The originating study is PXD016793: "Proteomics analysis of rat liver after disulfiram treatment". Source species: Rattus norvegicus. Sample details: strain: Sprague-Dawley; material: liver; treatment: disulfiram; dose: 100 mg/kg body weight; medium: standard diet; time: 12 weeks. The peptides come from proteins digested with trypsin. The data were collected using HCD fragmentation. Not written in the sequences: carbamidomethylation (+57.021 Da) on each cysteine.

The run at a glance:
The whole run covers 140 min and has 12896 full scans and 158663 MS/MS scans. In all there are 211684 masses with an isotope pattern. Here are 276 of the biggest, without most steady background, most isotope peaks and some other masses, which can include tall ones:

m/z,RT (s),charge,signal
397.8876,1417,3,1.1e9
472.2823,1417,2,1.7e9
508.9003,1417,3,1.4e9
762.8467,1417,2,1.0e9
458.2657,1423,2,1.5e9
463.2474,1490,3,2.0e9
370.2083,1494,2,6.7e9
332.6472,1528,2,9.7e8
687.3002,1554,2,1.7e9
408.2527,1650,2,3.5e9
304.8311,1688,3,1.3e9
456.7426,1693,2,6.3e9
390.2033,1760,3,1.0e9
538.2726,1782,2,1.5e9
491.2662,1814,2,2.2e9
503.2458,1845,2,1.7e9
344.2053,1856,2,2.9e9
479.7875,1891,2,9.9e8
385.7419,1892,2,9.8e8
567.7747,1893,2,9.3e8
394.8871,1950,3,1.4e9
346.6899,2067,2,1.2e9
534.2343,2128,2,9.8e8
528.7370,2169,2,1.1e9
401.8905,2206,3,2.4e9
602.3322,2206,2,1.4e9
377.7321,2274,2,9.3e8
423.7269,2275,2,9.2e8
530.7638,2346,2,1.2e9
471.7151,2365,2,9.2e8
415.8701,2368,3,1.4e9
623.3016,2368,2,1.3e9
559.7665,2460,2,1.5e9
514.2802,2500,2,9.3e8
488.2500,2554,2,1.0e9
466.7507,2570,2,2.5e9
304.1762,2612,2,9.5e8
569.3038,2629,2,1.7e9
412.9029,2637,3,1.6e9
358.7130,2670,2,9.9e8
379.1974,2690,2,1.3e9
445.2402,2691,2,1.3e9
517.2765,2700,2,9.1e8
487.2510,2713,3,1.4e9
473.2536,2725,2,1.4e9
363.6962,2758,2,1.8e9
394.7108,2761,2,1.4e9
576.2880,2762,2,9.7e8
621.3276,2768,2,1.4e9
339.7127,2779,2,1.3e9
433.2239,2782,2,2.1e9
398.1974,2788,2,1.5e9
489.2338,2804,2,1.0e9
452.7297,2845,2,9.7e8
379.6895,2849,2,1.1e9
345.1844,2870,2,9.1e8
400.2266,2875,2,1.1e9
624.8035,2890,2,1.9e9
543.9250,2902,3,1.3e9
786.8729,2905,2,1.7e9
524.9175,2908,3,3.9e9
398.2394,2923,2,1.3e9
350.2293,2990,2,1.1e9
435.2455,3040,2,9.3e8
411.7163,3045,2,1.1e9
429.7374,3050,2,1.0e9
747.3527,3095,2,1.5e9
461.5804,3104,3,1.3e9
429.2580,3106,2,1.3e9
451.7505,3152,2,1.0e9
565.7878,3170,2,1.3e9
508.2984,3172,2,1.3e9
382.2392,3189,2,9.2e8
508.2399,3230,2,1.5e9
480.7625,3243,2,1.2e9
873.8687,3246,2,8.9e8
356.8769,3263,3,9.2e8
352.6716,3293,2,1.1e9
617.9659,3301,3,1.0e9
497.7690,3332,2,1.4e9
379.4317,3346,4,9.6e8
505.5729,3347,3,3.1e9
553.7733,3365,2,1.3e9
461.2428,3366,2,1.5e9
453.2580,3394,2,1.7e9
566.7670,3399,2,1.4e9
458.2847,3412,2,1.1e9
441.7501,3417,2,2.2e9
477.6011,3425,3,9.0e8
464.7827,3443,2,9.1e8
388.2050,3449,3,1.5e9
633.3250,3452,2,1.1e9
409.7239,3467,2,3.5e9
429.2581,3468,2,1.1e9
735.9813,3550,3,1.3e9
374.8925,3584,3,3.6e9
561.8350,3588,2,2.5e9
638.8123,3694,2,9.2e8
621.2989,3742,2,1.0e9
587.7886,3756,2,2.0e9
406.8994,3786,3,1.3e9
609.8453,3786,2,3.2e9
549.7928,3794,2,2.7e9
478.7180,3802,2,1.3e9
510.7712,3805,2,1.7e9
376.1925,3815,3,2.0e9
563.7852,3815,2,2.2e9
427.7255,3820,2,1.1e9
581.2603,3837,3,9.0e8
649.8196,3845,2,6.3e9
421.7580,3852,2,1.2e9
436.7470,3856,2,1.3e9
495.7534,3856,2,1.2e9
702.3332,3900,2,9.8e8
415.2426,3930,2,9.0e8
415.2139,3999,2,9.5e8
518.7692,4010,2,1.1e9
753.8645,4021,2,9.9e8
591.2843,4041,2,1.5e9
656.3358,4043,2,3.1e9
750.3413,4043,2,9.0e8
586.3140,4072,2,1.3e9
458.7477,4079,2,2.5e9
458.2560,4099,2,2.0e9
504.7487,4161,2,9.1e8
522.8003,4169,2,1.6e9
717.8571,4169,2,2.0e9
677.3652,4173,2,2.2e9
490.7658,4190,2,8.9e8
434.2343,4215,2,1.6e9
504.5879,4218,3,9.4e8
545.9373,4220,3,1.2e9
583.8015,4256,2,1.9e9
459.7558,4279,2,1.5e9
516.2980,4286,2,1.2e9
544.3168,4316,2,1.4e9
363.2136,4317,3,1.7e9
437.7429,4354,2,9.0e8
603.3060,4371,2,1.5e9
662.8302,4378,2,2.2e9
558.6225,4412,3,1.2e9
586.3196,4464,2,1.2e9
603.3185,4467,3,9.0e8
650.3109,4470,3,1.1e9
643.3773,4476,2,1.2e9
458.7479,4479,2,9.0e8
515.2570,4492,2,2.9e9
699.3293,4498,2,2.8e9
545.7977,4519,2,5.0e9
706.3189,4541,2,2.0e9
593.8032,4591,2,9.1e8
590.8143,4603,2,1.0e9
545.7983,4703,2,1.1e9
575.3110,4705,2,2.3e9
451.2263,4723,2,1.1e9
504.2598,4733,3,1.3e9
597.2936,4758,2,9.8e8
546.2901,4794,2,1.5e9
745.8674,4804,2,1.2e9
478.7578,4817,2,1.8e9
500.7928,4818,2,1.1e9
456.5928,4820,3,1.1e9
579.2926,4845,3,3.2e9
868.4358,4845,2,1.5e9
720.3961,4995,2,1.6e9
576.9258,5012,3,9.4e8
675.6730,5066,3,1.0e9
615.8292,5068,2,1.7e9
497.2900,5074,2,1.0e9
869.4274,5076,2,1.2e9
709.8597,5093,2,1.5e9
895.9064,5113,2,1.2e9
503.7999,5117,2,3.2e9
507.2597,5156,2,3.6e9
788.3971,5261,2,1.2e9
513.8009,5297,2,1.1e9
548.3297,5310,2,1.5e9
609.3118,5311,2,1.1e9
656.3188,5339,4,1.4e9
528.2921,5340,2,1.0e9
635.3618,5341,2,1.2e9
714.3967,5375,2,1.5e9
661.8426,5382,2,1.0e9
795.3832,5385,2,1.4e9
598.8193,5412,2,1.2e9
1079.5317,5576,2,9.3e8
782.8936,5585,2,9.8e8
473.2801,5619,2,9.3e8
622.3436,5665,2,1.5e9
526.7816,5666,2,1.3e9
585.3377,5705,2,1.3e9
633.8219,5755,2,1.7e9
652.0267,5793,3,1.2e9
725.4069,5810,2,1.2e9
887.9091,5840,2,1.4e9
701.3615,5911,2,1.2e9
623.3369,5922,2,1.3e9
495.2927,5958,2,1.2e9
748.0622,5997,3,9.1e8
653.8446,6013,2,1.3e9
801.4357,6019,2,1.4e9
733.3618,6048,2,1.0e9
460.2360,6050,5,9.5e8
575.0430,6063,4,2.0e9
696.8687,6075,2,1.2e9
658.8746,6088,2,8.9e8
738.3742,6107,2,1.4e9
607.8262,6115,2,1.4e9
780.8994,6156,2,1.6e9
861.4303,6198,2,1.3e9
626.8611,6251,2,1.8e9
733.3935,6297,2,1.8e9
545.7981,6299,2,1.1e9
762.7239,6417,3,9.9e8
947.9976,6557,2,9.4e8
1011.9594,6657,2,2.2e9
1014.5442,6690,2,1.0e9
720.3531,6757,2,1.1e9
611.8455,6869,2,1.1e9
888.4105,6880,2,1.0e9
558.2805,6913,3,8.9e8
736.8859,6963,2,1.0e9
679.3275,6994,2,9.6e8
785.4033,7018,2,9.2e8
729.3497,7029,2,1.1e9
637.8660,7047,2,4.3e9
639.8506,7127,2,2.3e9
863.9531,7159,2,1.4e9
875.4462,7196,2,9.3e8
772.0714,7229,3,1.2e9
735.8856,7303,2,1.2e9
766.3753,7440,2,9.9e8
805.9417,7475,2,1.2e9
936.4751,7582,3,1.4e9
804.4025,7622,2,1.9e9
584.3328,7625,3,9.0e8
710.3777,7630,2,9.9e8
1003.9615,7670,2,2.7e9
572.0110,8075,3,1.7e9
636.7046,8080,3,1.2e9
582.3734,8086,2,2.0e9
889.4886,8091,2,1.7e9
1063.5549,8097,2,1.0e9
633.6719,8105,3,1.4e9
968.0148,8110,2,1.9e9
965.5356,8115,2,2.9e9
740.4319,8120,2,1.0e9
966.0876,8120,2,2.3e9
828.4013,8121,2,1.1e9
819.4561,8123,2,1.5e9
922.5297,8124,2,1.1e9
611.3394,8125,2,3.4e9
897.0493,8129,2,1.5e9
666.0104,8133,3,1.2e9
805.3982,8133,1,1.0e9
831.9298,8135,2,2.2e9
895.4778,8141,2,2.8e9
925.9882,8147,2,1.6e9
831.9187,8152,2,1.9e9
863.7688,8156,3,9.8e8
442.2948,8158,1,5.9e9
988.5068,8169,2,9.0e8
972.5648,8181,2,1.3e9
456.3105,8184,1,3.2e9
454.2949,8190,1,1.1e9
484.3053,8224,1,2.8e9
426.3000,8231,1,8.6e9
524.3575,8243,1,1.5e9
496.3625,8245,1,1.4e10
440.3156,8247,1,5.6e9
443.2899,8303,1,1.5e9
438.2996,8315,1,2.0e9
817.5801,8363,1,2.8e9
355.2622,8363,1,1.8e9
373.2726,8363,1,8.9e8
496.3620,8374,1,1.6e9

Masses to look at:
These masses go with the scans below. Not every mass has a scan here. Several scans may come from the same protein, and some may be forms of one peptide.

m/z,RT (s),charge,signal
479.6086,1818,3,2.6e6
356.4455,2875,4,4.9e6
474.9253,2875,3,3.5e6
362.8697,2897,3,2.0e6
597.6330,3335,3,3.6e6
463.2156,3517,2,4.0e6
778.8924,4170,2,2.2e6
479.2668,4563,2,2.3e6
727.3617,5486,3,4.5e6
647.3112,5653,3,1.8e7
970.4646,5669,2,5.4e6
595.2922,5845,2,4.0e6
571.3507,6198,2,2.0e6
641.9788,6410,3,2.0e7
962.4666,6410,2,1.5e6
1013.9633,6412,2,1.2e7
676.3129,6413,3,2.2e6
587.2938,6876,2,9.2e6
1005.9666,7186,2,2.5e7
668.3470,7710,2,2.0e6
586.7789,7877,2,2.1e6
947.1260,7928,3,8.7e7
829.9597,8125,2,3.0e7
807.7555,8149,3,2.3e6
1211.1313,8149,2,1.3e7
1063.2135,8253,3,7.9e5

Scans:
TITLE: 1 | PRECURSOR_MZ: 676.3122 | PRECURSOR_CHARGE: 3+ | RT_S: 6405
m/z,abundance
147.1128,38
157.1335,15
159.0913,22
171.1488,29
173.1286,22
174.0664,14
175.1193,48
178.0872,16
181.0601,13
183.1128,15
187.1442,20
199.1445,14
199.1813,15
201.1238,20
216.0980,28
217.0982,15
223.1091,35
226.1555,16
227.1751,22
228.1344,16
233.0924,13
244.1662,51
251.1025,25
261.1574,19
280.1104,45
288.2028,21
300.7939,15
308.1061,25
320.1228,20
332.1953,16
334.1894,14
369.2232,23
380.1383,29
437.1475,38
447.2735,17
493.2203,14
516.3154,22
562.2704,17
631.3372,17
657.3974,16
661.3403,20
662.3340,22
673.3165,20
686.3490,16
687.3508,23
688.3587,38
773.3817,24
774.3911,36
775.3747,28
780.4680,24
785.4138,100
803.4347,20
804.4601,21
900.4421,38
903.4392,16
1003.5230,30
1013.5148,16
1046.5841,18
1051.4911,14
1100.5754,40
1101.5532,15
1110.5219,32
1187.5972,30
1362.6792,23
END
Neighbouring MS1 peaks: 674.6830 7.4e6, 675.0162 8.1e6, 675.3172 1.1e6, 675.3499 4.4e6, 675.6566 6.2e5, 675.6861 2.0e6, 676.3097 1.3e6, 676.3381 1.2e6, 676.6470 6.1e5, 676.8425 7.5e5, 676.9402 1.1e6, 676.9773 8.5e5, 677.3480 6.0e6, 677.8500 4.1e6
Putative peptide: FNADNM[+15.9949]EVSAFPGDVEIR (0.90)
From: Xylulose kinase (Xylb, Q3MIF4)
Marked peaks: 175.1193 (y1); 288.2028 (y2); 516.3154 (y4); 631.3372 (y5); 688.3587 (y6); 785.4138 (y7); 1003.5230 (y9)

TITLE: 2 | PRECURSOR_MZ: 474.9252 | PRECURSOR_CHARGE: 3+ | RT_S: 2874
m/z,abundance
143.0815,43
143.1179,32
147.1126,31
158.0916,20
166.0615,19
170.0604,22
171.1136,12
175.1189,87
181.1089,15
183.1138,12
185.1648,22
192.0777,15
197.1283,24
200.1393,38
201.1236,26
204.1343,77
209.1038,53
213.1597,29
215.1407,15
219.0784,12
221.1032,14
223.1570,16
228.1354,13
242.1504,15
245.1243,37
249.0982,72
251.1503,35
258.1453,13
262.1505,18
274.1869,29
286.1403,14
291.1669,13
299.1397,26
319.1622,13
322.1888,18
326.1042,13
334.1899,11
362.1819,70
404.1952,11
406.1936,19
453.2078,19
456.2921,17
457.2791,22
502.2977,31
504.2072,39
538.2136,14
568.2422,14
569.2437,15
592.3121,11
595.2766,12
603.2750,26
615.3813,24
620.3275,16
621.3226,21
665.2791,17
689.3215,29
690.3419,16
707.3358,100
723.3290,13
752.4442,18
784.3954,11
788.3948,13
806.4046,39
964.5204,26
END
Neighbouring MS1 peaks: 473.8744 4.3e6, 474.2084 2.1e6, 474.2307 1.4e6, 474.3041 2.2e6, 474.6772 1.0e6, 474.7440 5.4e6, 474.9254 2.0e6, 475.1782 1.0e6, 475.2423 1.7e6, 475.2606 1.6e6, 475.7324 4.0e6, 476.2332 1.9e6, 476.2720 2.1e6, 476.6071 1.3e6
Putative peptide: AHLHPDHLVEVR (0.99)
From: Oxysterol-binding protein (Osbpl11, A6IRL8)
Marked peaks: 158.0916 (y1-NH3); 175.1189 (y1); 181.1089 (a2); 209.1038 (b2); 274.1869 (y2); 322.1888 (b3); 502.2977 (y4); 615.3813 (y5); 752.4442 (y6); 964.5204 (y8)

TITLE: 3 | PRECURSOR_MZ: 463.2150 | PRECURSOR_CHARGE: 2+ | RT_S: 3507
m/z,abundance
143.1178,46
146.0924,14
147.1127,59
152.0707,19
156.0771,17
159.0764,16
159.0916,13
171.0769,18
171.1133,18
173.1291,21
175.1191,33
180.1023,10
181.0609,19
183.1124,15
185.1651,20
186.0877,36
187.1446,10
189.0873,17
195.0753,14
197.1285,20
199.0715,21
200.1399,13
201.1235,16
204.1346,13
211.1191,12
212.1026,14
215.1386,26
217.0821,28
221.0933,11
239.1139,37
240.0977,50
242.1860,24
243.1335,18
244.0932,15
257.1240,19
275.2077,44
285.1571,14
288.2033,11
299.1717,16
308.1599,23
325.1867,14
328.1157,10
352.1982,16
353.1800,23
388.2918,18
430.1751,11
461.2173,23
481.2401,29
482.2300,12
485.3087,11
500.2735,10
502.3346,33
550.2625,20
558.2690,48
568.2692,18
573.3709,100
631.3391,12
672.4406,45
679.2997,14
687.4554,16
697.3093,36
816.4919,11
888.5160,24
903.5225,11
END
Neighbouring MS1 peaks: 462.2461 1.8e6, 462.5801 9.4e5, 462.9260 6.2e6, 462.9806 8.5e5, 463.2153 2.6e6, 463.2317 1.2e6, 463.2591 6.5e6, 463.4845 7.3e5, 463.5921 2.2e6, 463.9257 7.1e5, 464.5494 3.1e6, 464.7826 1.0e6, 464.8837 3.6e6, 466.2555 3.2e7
Putative peptide: YGFPPGCK (0.90)
From: Xylulose kinase (Xylb, Q3MIF4)
Marked peaks: 147.1127 (y1); 221.0933 (b2); 461.2173 (y4); 558.2690 (y5)
Probably mixed in: QQIESEVANLKK [z=3] - 257.1240 (b2); 275.2077 (y2); 388.2918 (y3); 502.3346 (y4); 573.3709 (y5); 672.4406 (y6); 888.5160 (y8)

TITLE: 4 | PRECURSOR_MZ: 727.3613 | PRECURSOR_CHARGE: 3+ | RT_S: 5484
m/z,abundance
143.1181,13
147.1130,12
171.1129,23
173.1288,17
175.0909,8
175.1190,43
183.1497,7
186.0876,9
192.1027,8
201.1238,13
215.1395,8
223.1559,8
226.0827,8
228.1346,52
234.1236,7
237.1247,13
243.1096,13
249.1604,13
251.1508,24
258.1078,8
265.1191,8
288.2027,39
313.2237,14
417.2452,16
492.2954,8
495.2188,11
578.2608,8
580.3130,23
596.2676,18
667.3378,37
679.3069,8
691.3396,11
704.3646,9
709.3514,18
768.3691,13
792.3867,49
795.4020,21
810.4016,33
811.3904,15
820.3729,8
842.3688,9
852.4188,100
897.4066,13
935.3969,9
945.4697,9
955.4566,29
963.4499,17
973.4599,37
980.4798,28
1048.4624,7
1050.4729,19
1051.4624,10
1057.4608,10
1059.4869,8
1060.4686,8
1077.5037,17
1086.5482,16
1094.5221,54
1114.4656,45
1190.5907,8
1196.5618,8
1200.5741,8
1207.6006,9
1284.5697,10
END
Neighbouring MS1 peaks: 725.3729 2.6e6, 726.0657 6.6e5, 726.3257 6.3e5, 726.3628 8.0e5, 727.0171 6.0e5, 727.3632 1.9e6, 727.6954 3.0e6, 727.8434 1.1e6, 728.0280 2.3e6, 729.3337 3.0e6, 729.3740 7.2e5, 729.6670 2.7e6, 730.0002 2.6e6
Putative peptide: LHDETLTYLNQGQSYEIR (0.99)
From: RCG50655 (Tfcp2, A6KCK2)
Marked peaks: 175.1190 (y1); 186.0876 (internal-QG); 215.1395 (internal-TL); 223.1559 (a2); 237.1247 (internal-TY-CO); 243.1096 (internal-NQ); 251.1508 (b2); 265.1191 (internal-TY); 288.2027 (y2); 417.2452 (y3); 495.2188 (b4); 578.2608 (b5-H2O); 580.3130 (y4); 596.2676 (b5); 667.3378 (y5); 691.3396 (b6-H2O); 709.3514 (b6); 792.3867 (b7-H2O); 795.4020 (y6); 810.4016 (b7); 852.4188 (y7); 945.4697 (a8); 955.4566 (b8-H2O); 963.4499 (y8-NH3); 973.4599 (b8); 980.4798 (y8); 1077.5037 (y9-NH3); 1086.5482 (b9); 1094.5221 (y9); 1190.5907 (y10-NH3); 1200.5741 (b10); 1207.6006 (y10)
Probably mixed in: VAGLGCEEM[+15.9949]GFLR [z=2] - 171.1129 (b2); 228.1346 (b3); 492.2954 (y4); 768.3691 (y6); 1114.4656 (y9); 1284.5697 (y11)

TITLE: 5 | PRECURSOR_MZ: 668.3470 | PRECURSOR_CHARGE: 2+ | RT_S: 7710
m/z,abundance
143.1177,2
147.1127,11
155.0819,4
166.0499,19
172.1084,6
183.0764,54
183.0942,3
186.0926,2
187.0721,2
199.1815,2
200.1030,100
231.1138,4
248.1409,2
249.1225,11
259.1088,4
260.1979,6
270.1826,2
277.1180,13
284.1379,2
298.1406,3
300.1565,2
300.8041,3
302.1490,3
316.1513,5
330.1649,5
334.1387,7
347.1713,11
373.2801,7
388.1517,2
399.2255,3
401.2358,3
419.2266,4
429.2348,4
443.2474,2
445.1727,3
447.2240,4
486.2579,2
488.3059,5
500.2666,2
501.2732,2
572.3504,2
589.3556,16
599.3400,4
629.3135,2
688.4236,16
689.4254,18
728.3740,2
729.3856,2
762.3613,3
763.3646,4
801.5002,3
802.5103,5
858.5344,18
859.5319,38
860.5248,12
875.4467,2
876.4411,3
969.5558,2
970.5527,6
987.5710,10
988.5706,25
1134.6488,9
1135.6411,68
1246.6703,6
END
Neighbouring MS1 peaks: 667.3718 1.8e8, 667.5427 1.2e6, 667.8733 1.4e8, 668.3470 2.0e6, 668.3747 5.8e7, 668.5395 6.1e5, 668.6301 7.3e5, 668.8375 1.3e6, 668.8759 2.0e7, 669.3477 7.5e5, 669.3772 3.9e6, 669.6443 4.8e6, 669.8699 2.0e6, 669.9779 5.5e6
Putative peptide: QATMVSESEILK (0.90)
From: Constitutive coactivator of peroxisome proliferator-activated receptor gamma (Fam120b, A0A0G2K8J8)
Marked peaks: 147.1127 (y1); 172.1084 (a2); 183.0764 (b2-NH3); 200.1030 (b2); 260.1979 (y2); 298.1406 (internal-VSE-H2O); 316.1513 (internal-VSE); 330.1649 (internal-SEI); 373.2801 (y3); 443.2474 (internal-SEIL); 589.3556 (y5)

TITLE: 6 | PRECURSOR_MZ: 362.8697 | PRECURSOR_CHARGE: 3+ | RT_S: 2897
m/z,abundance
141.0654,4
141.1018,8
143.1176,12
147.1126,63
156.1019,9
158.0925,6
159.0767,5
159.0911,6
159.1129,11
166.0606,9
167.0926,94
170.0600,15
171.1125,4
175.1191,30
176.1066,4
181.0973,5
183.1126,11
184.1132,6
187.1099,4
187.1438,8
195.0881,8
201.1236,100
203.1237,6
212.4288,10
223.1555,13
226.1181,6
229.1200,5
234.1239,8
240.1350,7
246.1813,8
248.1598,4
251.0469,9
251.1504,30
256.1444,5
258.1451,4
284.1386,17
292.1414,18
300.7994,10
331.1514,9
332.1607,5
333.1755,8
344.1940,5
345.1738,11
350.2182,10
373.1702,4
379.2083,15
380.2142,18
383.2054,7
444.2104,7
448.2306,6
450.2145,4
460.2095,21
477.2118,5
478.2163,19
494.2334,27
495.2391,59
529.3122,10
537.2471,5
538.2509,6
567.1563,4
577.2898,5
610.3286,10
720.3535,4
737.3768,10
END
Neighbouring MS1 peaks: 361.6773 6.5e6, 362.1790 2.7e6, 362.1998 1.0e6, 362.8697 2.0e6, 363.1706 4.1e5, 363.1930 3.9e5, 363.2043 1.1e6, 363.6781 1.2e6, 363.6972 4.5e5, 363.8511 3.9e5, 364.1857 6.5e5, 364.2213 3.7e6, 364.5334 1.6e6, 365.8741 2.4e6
Putative peptide: VLHLYQGEK (0.55)
From: Constitutive coactivator of peroxisome proliferator-activated receptor gamma (Fam120b, A0A0G2K8J8), if the peptide is right
Marked peaks: 147.1126 (y1); 167.0926 (y3²⁺); 258.1451 (y2-H2O); 333.1755 (y3); 350.2182 (b3); 444.2104 (y4-NH3); 720.3535 (y6-NH3); 737.3768 (y6)

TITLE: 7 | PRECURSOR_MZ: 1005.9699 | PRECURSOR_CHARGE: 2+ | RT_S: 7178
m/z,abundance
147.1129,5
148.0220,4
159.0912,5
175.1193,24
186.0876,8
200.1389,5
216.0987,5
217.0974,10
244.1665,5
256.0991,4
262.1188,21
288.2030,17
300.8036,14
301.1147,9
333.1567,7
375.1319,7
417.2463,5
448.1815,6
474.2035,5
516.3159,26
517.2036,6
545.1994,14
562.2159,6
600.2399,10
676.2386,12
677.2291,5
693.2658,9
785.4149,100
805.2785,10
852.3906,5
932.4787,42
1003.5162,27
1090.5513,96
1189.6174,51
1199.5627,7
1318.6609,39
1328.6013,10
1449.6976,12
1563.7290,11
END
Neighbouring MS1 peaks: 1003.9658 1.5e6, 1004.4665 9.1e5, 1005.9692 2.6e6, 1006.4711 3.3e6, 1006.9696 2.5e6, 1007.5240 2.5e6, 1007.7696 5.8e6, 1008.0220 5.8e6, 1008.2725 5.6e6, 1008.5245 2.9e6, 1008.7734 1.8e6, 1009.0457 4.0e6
Relative to scan 1, this peptide measures about 15.99 Da lighter. The peaks in common include scan 1's y1, y2, y4, y7 and y9.
Putative peptide: FNADNMEVSAFPGDVEIR (0.99)
From: Xylulose kinase (Xylb, Q3MIF4)
Marked peaks: 175.1193 (y1); 186.0876 (internal-NA); 262.1188 (b2); 288.2030 (y2); 301.1147 (internal-NAD); 333.1567 (b3); 375.1319 (internal-NME); 417.2463 (y3); 448.1815 (b4); 474.2035 (internal-NMEV); 516.3159 (y4); 545.1994 (b5-NH3); 562.2159 (b5); 676.2386 (b6-NH3); 693.2658 (b6); 785.4149 (y7); 805.2785 (b7-NH3); 932.4787 (y8); 1003.5162 (y9); 1090.5513 (y10); 1189.6174 (y11); 1318.6609 (y12); 1449.6976 (y13); 1563.7290 (y14)

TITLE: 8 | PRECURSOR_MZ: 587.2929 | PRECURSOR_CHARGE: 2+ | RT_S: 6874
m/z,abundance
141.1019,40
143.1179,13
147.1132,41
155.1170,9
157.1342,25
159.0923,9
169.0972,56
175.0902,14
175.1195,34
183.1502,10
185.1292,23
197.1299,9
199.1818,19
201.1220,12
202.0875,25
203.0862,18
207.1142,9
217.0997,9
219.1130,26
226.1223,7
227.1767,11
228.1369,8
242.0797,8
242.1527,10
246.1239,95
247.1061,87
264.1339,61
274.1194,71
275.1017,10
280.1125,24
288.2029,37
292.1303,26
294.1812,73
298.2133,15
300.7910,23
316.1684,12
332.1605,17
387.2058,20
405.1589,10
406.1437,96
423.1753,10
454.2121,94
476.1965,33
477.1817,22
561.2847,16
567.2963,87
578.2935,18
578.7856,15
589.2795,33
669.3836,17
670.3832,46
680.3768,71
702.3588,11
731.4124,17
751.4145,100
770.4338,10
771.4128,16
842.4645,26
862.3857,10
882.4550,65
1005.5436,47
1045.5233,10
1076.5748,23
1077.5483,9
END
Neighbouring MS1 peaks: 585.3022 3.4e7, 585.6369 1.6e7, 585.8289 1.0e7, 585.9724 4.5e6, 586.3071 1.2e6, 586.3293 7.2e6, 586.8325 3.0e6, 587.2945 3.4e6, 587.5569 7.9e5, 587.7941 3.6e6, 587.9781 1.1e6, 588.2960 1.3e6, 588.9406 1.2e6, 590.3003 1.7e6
Putative peptide: QYMALLCFK (0.99)
From: Xylulose kinase (Xylb, Q3MIF4)
Marked peaks: 147.1132 (y1); 157.1342 (internal-AL-CO); 175.0902 (internal-MA-CO); 185.1292 (internal-AL); 199.1818 (internal-LL-CO); 203.0862 (internal-MA); 227.1767 (internal-LL); 264.1339 (a2); 274.1194 (b2-H2O); 275.1017 (b2-NH3); 292.1303 (b2); 294.1812 (y2); 298.2133 (internal-ALL); 316.1684 (internal-MAL); 387.2058 (internal-LLC); 405.1589 (b3-H2O); 406.1437 (b3-NH3); 423.1753 (b3); 454.2121 (y3); 476.1965 (b4-H2O); 477.1817 (b4-NH3); 567.2963 (y4); 578.2935 (parent-H2O²⁺); 578.7856 (parent-NH3²⁺); 589.2795 (b5-H2O); 680.3768 (y5); 702.3588 (b6-H2O); 751.4145 (y6); 862.3857 (b7-H2O); 882.4550 (y7); 1045.5233 (y8)

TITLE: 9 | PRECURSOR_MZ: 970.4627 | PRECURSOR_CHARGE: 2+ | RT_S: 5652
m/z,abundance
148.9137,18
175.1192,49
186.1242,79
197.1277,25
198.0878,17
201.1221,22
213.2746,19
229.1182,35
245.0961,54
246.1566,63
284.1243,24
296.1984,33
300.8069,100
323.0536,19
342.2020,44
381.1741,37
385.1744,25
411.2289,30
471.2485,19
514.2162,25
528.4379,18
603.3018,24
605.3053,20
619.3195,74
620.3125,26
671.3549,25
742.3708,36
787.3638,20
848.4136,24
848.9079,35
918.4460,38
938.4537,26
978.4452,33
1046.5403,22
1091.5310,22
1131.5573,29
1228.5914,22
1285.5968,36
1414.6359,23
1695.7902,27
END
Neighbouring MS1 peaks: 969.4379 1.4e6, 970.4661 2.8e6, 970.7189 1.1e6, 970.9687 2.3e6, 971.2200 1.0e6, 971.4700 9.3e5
Putative peptide: PM[+15.9949]PALEGHIFCNPVDAR (0.90); alternatively P[+15.9949]MPALEGHIFCNPVDAR (0.10)
From: Xylulose kinase (Xylb, Q3MIF4)
Marked peaks, assuming the first: 175.1192 (y1); 245.0961 (b2); 246.1566 (y2); 605.3053 (internal-PALEGH); 671.3549 (y6); 848.4136 (y15²⁺); 848.9079 (y15²⁺ isotope); 978.4452 (y8); 1091.5310 (y9); 1228.5914 (y10)

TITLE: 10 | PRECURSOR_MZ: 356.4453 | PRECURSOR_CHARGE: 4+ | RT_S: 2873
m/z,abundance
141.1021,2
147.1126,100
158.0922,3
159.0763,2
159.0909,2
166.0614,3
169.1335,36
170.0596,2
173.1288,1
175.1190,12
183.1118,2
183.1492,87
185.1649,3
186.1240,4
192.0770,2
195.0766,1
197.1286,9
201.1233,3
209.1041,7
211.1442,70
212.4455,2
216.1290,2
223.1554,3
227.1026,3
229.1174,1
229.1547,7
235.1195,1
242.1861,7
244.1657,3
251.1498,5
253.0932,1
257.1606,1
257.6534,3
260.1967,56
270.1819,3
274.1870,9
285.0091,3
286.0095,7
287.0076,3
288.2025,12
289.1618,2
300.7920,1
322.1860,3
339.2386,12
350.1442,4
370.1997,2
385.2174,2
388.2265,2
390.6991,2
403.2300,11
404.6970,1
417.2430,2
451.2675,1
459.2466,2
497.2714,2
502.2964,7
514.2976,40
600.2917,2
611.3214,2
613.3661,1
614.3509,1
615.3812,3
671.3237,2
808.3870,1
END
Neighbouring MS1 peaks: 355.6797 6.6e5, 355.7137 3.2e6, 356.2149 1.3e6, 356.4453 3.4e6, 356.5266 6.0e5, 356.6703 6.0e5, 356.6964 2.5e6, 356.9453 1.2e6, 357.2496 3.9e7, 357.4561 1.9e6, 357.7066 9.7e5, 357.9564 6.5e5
Same neutral mass as scan 2, in a different charge state and at about the same time. Shared peaks include that scan's b2, b3, y1, y2, y4 and y5.
Putative peptide: AHLHPDHLVEVR (0.90)
From: Oxysterol-binding protein (Osbpl11, A6IRL8)
Marked peaks: 158.0922 (y1-NH3); 175.1190 (y1); 209.1041 (b2); 257.1606 (y2-NH3); 274.1870 (y2); 322.1860 (b3); 385.2174 (y3-H2O); 403.2300 (y3); 404.6970 (b7²⁺); 459.2466 (b4); 502.2964 (y4); 615.3812 (y5); 671.3237 (b6); 808.3870 (b7)

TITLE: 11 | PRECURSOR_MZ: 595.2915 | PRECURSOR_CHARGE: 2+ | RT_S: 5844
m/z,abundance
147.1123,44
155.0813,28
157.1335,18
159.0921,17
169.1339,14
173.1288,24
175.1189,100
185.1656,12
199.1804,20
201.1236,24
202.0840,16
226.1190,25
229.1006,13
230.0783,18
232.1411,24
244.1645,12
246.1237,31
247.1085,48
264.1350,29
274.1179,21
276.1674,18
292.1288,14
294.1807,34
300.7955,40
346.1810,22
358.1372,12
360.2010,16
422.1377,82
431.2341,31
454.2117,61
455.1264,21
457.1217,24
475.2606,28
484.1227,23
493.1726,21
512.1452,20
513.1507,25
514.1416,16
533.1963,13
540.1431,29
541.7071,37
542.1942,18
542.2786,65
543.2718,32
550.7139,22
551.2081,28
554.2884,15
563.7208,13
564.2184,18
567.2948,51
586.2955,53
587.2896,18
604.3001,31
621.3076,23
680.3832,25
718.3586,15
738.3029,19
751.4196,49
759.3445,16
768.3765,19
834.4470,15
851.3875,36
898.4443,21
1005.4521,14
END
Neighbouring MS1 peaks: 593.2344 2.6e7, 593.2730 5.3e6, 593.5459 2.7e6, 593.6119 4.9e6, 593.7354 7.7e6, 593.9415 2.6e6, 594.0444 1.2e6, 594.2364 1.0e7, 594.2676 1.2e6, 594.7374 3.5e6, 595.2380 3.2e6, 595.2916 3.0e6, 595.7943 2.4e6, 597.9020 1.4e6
Against scan 8, the neutral mass is about 16.00 Da heavier. Shared peaks include scan 8's b2, y1, y2, y3, y4, y5 and y6. Moved by the same mass: scan 8's y7 to 898.4443.
Putative peptide: QYM[+15.9949]ALLCFK (0.99)
From: Xylulose kinase (Xylb, Q3MIF4)
Marked peaks: 147.1123 (y1); 264.1350 (a2); 274.1179 (b2-H2O); 292.1288 (b2); 294.1807 (y2); 422.1377 (b3-NH3); 454.2117 (y3); 493.1726 (b4-NH3); 567.2948 (y4); 680.3832 (y5); 718.3586 (b6-H2O); 751.4196 (y6); 834.4470 (y7-CH4SO); 898.4443 (y7)

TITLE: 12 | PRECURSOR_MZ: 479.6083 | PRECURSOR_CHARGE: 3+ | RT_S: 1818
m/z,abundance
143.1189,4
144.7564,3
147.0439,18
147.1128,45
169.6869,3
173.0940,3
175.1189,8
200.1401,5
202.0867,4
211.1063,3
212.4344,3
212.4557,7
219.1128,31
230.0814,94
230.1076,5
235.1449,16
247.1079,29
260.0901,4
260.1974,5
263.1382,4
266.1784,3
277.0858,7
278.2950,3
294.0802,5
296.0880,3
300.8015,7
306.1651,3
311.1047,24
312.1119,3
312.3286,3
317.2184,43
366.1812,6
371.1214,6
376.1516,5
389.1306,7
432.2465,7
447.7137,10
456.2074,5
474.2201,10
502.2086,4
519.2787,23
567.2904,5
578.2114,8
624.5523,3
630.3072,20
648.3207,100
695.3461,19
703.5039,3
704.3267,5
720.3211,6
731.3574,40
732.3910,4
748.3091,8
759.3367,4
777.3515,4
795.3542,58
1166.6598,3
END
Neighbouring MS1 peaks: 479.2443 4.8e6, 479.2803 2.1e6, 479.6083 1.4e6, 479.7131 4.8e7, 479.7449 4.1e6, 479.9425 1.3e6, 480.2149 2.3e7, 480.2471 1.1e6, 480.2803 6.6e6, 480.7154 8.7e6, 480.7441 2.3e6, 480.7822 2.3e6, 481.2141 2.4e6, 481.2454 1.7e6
Putative peptide: unassigned
Seems to contain ions of: YM[+15.9949]ESDGIK [z=2] - 147.1128 (y1); 260.1974 (y2); 311.1047 (b2); 317.2184 (y3); 432.2465 (y4); 519.2787 (y5); 648.3207 (y6); 795.3542 (y7)

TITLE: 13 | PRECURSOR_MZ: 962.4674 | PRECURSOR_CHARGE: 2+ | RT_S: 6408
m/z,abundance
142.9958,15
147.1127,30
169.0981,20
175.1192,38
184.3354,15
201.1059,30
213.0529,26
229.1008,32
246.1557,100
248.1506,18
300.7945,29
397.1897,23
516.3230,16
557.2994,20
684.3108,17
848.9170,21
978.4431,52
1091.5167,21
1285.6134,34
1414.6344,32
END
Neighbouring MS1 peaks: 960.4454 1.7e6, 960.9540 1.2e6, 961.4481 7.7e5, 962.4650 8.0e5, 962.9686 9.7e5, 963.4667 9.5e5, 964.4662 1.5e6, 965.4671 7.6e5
Relative to scan 9, this peptide measures about 15.99 Da lighter. Recurring here: that scan's y1, y2, y8 and y9. Shifted by that mass: scan 9's b2 to 229.1008.
Putative peptide: PMPALEGHIFCNPVDAR (0.99)
From: Xylulose kinase (Xylb, Q3MIF4)
Marked peaks: 169.0981 (internal-PA); 175.1192 (y1); 201.1059 (a2); 229.1008 (b2); 246.1557 (y2); 397.1897 (b4); 557.2994 (y5); 684.3108 (b12²⁺); 978.4431 (y8); 1091.5167 (y9); 1285.6134 (y11); 1414.6344 (y12)

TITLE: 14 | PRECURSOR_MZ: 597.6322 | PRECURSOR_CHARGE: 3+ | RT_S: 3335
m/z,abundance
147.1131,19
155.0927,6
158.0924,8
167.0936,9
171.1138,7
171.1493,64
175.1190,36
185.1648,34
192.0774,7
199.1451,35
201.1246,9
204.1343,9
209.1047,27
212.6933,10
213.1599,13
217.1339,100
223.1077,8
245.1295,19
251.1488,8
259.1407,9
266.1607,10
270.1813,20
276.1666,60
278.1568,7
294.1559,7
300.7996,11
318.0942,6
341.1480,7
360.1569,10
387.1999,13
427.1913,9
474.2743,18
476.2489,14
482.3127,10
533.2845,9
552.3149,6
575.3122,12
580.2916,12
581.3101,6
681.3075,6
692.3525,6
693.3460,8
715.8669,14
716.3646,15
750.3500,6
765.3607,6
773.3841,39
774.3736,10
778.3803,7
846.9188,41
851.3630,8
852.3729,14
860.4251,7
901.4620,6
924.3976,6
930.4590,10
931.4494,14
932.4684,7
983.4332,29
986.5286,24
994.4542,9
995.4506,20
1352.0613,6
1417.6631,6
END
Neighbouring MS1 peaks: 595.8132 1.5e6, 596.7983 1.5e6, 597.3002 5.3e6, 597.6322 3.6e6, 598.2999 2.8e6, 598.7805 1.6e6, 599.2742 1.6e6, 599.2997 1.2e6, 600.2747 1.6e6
Putative peptide: MLDNRKMGDVPEISGK via the M+1 peak (0.30)
From: a variant or close relative of RCG50655 (Tfcp2, A6KCK2), if the peptide is right
Marked peaks: 147.1131 (y1); 204.1343 (y2); 217.1339 (a2); 245.1295 (b2); 360.1569 (b3); 533.2845 (y5); 715.8669 (y13²⁺); 716.3646 (y13²⁺ isotope); 773.3841 (y14²⁺); 901.4620 (y9)

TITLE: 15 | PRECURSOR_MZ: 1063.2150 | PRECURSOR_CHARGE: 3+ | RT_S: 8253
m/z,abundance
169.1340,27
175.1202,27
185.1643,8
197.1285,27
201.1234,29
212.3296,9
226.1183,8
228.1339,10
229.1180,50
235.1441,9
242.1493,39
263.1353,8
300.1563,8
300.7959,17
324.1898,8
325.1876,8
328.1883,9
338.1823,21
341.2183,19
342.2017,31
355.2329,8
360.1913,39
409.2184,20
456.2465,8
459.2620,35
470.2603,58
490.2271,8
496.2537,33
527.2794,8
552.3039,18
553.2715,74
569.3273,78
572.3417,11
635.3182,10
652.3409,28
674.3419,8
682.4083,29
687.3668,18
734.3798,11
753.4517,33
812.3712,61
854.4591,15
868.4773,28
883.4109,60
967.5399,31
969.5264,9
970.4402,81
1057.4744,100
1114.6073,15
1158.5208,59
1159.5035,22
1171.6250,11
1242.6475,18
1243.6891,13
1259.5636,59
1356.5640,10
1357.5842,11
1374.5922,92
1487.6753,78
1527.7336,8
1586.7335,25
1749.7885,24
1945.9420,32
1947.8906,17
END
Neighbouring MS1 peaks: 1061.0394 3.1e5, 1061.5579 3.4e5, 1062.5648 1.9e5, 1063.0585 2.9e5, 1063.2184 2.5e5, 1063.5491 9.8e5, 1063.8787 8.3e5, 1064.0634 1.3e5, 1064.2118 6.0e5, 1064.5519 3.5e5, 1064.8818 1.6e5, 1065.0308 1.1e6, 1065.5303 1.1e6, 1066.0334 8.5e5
Putative peptide: DILQVLADVFGAPVYVIDTTSSACVGSAYR (0.90)
From: Xylulose kinase (Xylb, Q3MIF4)
Marked peaks: 169.1340 (internal-PV-CO); 175.1202 (y1); 197.1285 (internal-PV); 201.1234 (a2); 226.1183 (internal-GAP); 228.1339 (internal-QV); 229.1180 (b2); 242.1493 (internal-LQ); 300.1563 (internal-LAD); 324.1898 (b3-H2O); 325.1876 (internal-GAPV); 328.1883 (internal-VID); 338.1823 (y2); 341.2183 (internal-LQV); 342.2017 (b3); 355.2329 (internal-ILQ); 360.1913 (internal-PVY); 409.2184 (y3); 459.2620 (internal-PVYV); 470.2603 (b4); 496.2537 (y4); 552.3039 (b5-NH3); 553.2715 (y5); 569.3273 (b5); 572.3417 (internal-PVYVI); 635.3182 (y6-NH3); 652.3409 (y6); 682.4083 (b6); 687.3668 (internal-PVYVID); 753.4517 (b7); 812.3712 (y7); 868.4773 (b8); 883.4109 (y8); 967.5399 (b9); 970.4402 (y9); 1057.4744 (y10); 1114.6073 (b10); 1158.5208 (y11); 1171.6250 (b11); 1259.5636 (y12); 1356.5640 (y13-H2O); 1357.5842 (y13-NH3); 1374.5922 (y13); 1487.6753 (y14); 1586.7335 (y15); 1749.7885 (y16); 1945.9420 (y18)

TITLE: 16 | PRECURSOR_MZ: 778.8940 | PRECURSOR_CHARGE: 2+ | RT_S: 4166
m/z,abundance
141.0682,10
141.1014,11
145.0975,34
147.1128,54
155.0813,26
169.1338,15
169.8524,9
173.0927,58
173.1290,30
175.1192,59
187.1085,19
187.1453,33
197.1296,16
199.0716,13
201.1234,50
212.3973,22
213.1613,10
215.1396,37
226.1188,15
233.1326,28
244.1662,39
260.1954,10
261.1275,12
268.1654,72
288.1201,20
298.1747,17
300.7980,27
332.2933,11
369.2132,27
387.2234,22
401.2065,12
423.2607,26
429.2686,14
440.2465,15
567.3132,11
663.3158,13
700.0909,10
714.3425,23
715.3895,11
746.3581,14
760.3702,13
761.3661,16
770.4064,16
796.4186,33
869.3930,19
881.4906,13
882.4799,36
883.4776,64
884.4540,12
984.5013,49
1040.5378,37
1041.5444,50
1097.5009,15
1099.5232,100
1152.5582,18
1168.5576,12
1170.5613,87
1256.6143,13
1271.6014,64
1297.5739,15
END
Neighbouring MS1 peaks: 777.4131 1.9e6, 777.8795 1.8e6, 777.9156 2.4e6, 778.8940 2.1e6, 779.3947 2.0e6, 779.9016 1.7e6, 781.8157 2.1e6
Putative peptide: ATLTADTSSNTAYLK (0.99)
From: Ig-like domain-containing protein (ENSRNOG00000064886, A0A8I6A2J1)
Marked peaks: 145.0975 (a2); 147.1128 (y1); 155.0813 (b2-H2O); 173.0927 (b2); 187.1453 (internal-TL-CO); 197.1296 (internal-TL-H2O); 215.1396 (internal-TL); 260.1954 (y2); 268.1654 (b3-H2O); 288.1201 (internal-TAD); 369.2132 (b4-H2O); 387.2234 (b4); 423.2607 (y3); 440.2465 (b5-H2O); 761.3661 (b8); 796.4186 (y7); 984.5013 (y9); 1099.5232 (y10); 1152.5582 (y11-H2O); 1170.5613 (y11); 1271.6014 (y12); 1297.5739 (b13)

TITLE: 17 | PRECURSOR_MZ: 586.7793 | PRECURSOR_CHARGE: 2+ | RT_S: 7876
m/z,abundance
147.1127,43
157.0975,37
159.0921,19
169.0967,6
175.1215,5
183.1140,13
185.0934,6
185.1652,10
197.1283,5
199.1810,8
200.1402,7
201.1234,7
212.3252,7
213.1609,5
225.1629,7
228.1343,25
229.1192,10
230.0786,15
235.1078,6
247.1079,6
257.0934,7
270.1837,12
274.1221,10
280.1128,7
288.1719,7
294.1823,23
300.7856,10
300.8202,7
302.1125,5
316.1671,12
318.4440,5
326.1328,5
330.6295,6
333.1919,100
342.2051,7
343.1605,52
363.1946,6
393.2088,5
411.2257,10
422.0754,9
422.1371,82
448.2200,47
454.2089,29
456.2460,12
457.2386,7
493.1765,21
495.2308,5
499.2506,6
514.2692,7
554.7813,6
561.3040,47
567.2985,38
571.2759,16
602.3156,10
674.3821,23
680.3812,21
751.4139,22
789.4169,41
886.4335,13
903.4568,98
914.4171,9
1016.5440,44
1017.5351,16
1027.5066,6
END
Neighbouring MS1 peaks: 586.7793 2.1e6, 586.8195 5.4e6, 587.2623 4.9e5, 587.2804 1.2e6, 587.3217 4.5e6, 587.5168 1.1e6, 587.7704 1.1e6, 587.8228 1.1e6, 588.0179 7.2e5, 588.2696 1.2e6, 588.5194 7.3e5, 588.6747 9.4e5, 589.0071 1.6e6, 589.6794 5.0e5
Compared with scan 11, this peptide measures about 17.02 Da lighter. Shared peaks include scan 11's y1, y2, y3, y4, y5 and y6.
Putative peptide: [-17.0265]-QYM[+15.9949]ALLCFK (0.99)
From: Xylulose kinase (Xylb, Q3MIF4)
Marked peaks: 147.1127 (y1); 247.1079 (a2); 257.0934 (b2-H2O); 294.1823 (y2); 422.1371 (b3); 454.2089 (y3); 493.1765 (b4); 495.2308 (internal-YM[+15.9949]AL); 554.7813 (parent-CH4SO²⁺); 567.2985 (y4); 680.3812 (y5); 751.4139 (y6)
Probably mixed in: GVINDILDWK [z=2] - 157.0975 (b2); 270.1837 (b3); 333.1919 (y2); 448.2200 (y3); 499.2506 (b5); 561.3040 (y4); 789.4169 (y6); 903.4568 (y7); 1016.5440 (y8)

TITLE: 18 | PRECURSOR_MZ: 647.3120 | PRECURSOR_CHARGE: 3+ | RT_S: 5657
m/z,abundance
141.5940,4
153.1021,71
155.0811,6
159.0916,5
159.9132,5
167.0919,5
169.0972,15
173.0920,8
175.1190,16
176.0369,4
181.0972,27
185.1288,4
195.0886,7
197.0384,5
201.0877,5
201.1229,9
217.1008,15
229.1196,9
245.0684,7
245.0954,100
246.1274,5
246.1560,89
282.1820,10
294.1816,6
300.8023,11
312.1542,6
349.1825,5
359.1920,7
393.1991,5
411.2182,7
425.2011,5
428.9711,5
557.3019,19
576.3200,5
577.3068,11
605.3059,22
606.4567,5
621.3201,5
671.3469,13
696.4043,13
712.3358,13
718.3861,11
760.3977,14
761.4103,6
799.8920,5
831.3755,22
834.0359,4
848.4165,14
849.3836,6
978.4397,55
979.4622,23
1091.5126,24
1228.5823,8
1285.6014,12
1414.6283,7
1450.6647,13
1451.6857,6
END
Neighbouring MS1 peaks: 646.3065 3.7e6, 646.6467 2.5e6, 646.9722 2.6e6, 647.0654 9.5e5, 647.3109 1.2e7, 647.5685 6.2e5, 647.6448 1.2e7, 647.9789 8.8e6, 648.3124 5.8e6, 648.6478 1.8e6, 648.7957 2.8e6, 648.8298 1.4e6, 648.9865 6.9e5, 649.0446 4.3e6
Same neutral mass as scan 9, in a different charge state and at about the same time. The peaks in common include scan 9's b2, y1, y2, y6, y8, y9, y10 and y15²⁺.
Putative peptide: PM[+15.9949]PALEGHIFCNPVDAR (0.90); alternatively P[+15.9949]MPALEGHIFCNPVDAR (0.10)
From: Xylulose kinase (Xylb, Q3MIF4)
Marked peaks, assuming the first: 167.0919 (internal-GH-CO); 169.0972 (internal-PA); 175.1190 (y1); 181.0972 (y3²⁺); 185.1288 (internal-AL); 195.0886 (internal-GH); 217.1008 (a2); 245.0954 (b2); 246.1560 (y2); 282.1820 (internal-PAL); 312.1542 (internal-PVD); 425.2011 (b8²⁺); 557.3019 (y5); 605.3059 (internal-PALEGH); 671.3469 (y6); 712.3358 (b7); 799.8920 (y14²⁺); 831.3755 (y7); 848.4165 (y15²⁺); 849.3836 (b8); 978.4397 (y8); 1091.5126 (y9); 1228.5823 (y10); 1285.6014 (y11); 1414.6283 (y12)

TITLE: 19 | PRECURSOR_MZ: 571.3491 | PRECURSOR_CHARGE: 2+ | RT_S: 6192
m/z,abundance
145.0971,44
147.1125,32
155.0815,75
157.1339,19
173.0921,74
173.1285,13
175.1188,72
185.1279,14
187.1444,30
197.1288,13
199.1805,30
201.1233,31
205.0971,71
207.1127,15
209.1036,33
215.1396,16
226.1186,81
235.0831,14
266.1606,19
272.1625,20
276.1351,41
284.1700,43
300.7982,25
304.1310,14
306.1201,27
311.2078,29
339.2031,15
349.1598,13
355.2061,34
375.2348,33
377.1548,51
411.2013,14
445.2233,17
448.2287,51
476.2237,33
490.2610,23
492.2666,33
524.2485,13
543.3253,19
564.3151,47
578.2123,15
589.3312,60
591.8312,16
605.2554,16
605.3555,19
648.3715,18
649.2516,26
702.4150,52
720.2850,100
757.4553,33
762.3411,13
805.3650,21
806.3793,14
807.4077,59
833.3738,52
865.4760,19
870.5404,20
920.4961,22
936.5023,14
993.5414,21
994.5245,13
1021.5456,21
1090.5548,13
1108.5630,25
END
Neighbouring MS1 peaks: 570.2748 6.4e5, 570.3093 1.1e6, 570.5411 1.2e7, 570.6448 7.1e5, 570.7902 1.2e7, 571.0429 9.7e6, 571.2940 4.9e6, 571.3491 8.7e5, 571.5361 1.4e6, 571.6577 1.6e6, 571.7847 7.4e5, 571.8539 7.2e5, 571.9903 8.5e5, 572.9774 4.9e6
Putative peptide: TAVLTITGIPR (0.99)
From: Copper-transporting ATPase 2 (Atp7b, Q64535)
Marked peaks: 145.0971 (a2); 155.0815 (b2-H2O); 173.0921 (b2); 175.1188 (y1); 272.1625 (b3); 543.3253 (y5); 757.4553 (b8); 870.5404 (b9)
Probably mixed in: FGAYIVDSLR [z=2] - 205.0971 (b2); 276.1351 (b3); 375.2348 (y3); 490.2610 (y4); 589.3312 (y5); 702.4150 (y6); 865.4760 (y7); 993.5414 (y9)

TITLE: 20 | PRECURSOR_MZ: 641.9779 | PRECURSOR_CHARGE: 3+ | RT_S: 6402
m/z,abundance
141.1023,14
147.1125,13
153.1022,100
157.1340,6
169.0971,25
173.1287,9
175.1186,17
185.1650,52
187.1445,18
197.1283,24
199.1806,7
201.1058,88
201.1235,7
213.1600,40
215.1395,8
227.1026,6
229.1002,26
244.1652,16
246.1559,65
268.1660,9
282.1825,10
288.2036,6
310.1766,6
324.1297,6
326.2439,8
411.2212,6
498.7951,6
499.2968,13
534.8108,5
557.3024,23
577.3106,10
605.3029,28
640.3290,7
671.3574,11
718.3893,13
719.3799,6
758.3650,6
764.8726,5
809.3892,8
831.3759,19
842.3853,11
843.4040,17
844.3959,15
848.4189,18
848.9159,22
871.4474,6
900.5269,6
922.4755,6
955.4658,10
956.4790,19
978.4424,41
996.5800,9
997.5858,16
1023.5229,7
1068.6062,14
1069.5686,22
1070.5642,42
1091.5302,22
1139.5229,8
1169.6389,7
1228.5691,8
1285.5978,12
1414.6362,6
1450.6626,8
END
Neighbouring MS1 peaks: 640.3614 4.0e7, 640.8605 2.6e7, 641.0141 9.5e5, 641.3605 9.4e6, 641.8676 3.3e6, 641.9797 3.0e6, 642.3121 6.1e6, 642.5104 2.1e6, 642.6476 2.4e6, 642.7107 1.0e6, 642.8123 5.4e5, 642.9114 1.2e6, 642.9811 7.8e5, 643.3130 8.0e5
Same neutral mass as scan 13, in a different charge state and at about the same time. The peaks in common include that scan's b2, y1, y2, y5, y8, y9, y11 and y12.
Putative peptide: PMPALEGHIFCNPVDAR (0.99)
From: Xylulose kinase (Xylb, Q3MIF4)
Marked peaks: 175.1186 (y1); 201.1058 (a2); 229.1002 (b2); 246.1559 (y2); 282.1825 (internal-PAL); 324.1297 (internal-EGH); 411.2212 (internal-PALE); 557.3024 (y5); 605.3029 (internal-PALEGH); 831.3759 (y7); 848.4189 (y15²⁺); 848.9159 (y15²⁺ isotope); 978.4424 (y8); 1091.5302 (y9); 1285.5978 (y11); 1414.6362 (y12)

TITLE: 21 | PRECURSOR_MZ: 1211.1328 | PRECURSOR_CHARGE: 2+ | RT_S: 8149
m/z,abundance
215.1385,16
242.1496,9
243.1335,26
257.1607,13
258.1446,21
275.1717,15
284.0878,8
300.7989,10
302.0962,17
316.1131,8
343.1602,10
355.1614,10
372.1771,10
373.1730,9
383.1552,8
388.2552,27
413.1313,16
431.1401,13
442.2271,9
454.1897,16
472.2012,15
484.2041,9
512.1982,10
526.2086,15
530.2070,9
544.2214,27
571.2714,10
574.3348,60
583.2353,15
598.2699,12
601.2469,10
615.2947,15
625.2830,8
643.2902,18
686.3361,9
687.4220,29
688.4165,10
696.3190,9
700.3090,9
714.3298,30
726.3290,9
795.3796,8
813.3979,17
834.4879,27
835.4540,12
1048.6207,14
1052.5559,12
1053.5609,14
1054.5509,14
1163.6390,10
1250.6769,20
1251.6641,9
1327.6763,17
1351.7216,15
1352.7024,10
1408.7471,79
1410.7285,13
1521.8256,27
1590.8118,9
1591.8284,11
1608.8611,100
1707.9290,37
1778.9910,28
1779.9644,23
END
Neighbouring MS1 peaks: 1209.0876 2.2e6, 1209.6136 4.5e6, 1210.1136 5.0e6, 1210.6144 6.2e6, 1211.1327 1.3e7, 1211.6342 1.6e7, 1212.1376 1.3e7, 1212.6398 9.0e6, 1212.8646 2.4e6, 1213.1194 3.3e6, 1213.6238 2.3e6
Putative peptide: LEEGDVAVSLGTSDTLFLWLQK (0.99)
From: Xylulose kinase (Xylb, Q3MIF4)
Marked peaks: 215.1385 (a2); 242.1496 (internal-LQ); 243.1335 (b2); 257.1607 (y2-H2O); 258.1446 (y2-NH3); 275.1717 (y2); 284.0878 (internal-EGD-H2O); 302.0962 (internal-EGD); 316.1131 (internal-EEG); 343.1602 (internal-GDVA); 372.1771 (b3); 388.2552 (y3); 431.1401 (internal-EEGD); 526.2086 (b5-H2O); 544.2214 (b5); 574.3348 (y4); 615.2947 (a6); 625.2830 (b6-H2O); 643.2902 (b6); 686.3361 (a7); 687.4220 (y5); 696.3190 (b7-H2O); 714.3298 (b7); 795.3796 (b8-H2O); 813.3979 (b8); 834.4879 (y6); 1048.6207 (y8); 1163.6390 (y9); 1250.6769 (y10); 1351.7216 (y11); 1408.7471 (y12); 1521.8256 (y13); 1591.8284 (y14-NH3); 1608.8611 (y14); 1707.9290 (y15)

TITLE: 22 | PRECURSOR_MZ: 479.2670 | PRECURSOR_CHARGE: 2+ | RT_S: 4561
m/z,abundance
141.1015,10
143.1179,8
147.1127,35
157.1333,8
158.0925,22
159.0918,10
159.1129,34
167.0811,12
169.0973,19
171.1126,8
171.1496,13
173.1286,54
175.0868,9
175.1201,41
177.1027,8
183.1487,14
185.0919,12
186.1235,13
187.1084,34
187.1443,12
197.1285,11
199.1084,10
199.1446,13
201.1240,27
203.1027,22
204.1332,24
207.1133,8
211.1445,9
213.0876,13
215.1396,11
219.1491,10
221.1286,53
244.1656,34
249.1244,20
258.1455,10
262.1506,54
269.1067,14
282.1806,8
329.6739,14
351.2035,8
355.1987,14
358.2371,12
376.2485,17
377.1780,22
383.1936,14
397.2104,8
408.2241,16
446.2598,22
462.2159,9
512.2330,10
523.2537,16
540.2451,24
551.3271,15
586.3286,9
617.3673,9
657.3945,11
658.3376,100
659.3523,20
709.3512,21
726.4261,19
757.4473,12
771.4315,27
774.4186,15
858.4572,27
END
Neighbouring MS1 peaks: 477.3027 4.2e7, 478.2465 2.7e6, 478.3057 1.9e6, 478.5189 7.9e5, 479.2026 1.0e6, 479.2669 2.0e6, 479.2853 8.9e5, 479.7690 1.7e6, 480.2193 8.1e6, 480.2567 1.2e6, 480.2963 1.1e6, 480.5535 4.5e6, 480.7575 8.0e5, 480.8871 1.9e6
Putative peptide: VSLPDGLEK (0.99)
From: Copper-transporting ATPase 2 (Atp7b, Q64535)
Marked peaks: 147.1127 (y1); 159.1129 (a2); 169.0973 (b2-H2O); 187.1084 (b2); 258.1455 (y2-H2O); 282.1806 (b3-H2O); 329.6739 (y6²⁺); 383.1936 (internal-LPDG); 446.2598 (y4); 512.2330 (internal-PDGLE); 658.3376 (y6); 771.4315 (y7); 858.4572 (y8)

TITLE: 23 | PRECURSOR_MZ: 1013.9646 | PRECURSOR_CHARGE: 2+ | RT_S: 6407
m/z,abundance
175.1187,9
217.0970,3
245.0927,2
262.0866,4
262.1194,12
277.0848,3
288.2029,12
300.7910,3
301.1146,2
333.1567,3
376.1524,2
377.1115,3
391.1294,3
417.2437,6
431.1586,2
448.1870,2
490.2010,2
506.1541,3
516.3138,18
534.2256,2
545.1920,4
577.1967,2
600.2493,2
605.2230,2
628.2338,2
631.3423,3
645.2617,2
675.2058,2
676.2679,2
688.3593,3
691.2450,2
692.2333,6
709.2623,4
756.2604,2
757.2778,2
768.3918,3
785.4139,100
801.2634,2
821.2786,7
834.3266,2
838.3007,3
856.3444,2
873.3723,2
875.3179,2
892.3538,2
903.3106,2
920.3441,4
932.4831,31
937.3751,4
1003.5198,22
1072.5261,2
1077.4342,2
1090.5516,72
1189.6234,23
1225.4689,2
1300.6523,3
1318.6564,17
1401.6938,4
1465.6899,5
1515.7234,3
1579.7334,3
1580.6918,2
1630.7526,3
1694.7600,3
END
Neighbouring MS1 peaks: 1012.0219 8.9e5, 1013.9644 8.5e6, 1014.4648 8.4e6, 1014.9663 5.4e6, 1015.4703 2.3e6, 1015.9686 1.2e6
Same neutral mass as scan 1, in a different charge state and at about the same time. The peaks in common include scan 1's y1, y2, y4, y5, y6, y7 and y9.
Putative peptide: FNADNM[+15.9949]EVSAFPGDVEIR (0.99)
From: Xylulose kinase (Xylb, Q3MIF4)
Marked peaks: 175.1187 (y1); 245.0927 (b2-NH3); 262.0866 (internal-NM[+15.9949]); 262.1194 (b2); 277.0848 (internal-M[+15.9949]E); 288.2029 (y2); 301.1146 (internal-NAD); 333.1567 (b3); 376.1524 (internal-M[+15.9949]EV); 377.1115 (internal-DNM[+15.9949]); 391.1294 (internal-NM[+15.9949]E); 417.2437 (y3); 431.1586 (b4-NH3); 448.1870 (b4); 506.1541 (internal-DNM[+15.9949]E); 516.3138 (y4); 545.1920 (b5-NH3); 631.3423 (y5); 645.2617 (b6-CH4SO); 688.3593 (y6); 691.2450 (b6-H2O); 692.2333 (b6-NH3); 709.2623 (b6); 768.3918 (y7-NH3); 785.4139 (y7); 821.2786 (b7-NH3); 838.3007 (b7); 873.3723 (b8-CH4SO); 920.3441 (b8-NH3); 932.4831 (y8); 937.3751 (b8); 1003.5198 (y9); 1072.5261 (y10-H2O); 1077.4342 (b10-H2O); 1090.5516 (y10); 1189.6234 (y11); 1225.4689 (b11-NH3); 1300.6523 (y12-H2O); 1318.6564 (y12); 1401.6938 (y13-CH4SO); 1465.6899 (y13); 1579.7334 (y14); 1694.7600 (y15)

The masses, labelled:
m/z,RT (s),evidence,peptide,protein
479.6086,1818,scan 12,unknown,-
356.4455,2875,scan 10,AHLHPDHLVEVR,Osbpl11
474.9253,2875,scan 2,AHLHPDHLVEVR,Osbpl11
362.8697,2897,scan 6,VLHLYQGEK (uncertain),"Fam120b, if the peptide is right"
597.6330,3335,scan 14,MLDNRKMGDVPEISGK via the M+1 peak (only a guess),"a variant or close relative of Tfcp2, if the peptide is right"
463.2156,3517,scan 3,YGFPPGCK,Xylb
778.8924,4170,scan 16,ATLTADTSSNTAYLK,Ig-like domain-containing protein (A0A8I6A2J1)
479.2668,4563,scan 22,VSLPDGLEK,Atp7b
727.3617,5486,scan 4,LHDETLTYLNQGQSYEIR,Tfcp2
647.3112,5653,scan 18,PM[+15.9949]PALEGHIFCNPVDAR (site uncertain),Xylb
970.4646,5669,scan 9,PM[+15.9949]PALEGHIFCNPVDAR (site uncertain),Xylb
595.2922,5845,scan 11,QYM[+15.9949]ALLCFK,Xylb
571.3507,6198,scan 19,TAVLTITGIPR,Atp7b
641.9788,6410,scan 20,PMPALEGHIFCNPVDAR,Xylb
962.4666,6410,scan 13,PMPALEGHIFCNPVDAR,Xylb
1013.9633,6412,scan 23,FNADNM[+15.9949]EVSAFPGDVEIR,Xylb
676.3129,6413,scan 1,FNADNM[+15.9949]EVSAFPGDVEIR,Xylb
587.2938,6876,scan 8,QYMALLCFK,Xylb
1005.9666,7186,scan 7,FNADNMEVSAFPGDVEIR,Xylb
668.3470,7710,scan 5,QATMVSESEILK,Fam120b
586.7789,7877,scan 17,[-17.0265]-QYM[+15.9949]ALLCFK,Xylb
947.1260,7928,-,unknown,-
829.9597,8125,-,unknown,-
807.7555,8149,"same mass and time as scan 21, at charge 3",LEEGDVAVSLGTSDTLFLWLQK,Xylb
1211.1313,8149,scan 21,LEEGDVAVSLGTSDTLFLWLQK,Xylb
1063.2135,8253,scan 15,DILQVLADVFGAPVYVIDTTSSACVGSAYR,Xylb

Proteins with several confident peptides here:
- Scans 1, 3, 7, 8, 9, 11, 13, 15, 17, 18, 20, 21 and 23: 6 peptides of Xylulose kinase (Xylb, Q3MIF4). These scans cover residues 266-273, 290-337, 392-409 and 447-476 of its 536 residues.
- Scans 19 and 22: 2 peptides of Copper-transporting ATPase 2 (Atp7b, Q64535). These scans cover residues 324-332 and 356-366 of its 1451 residues.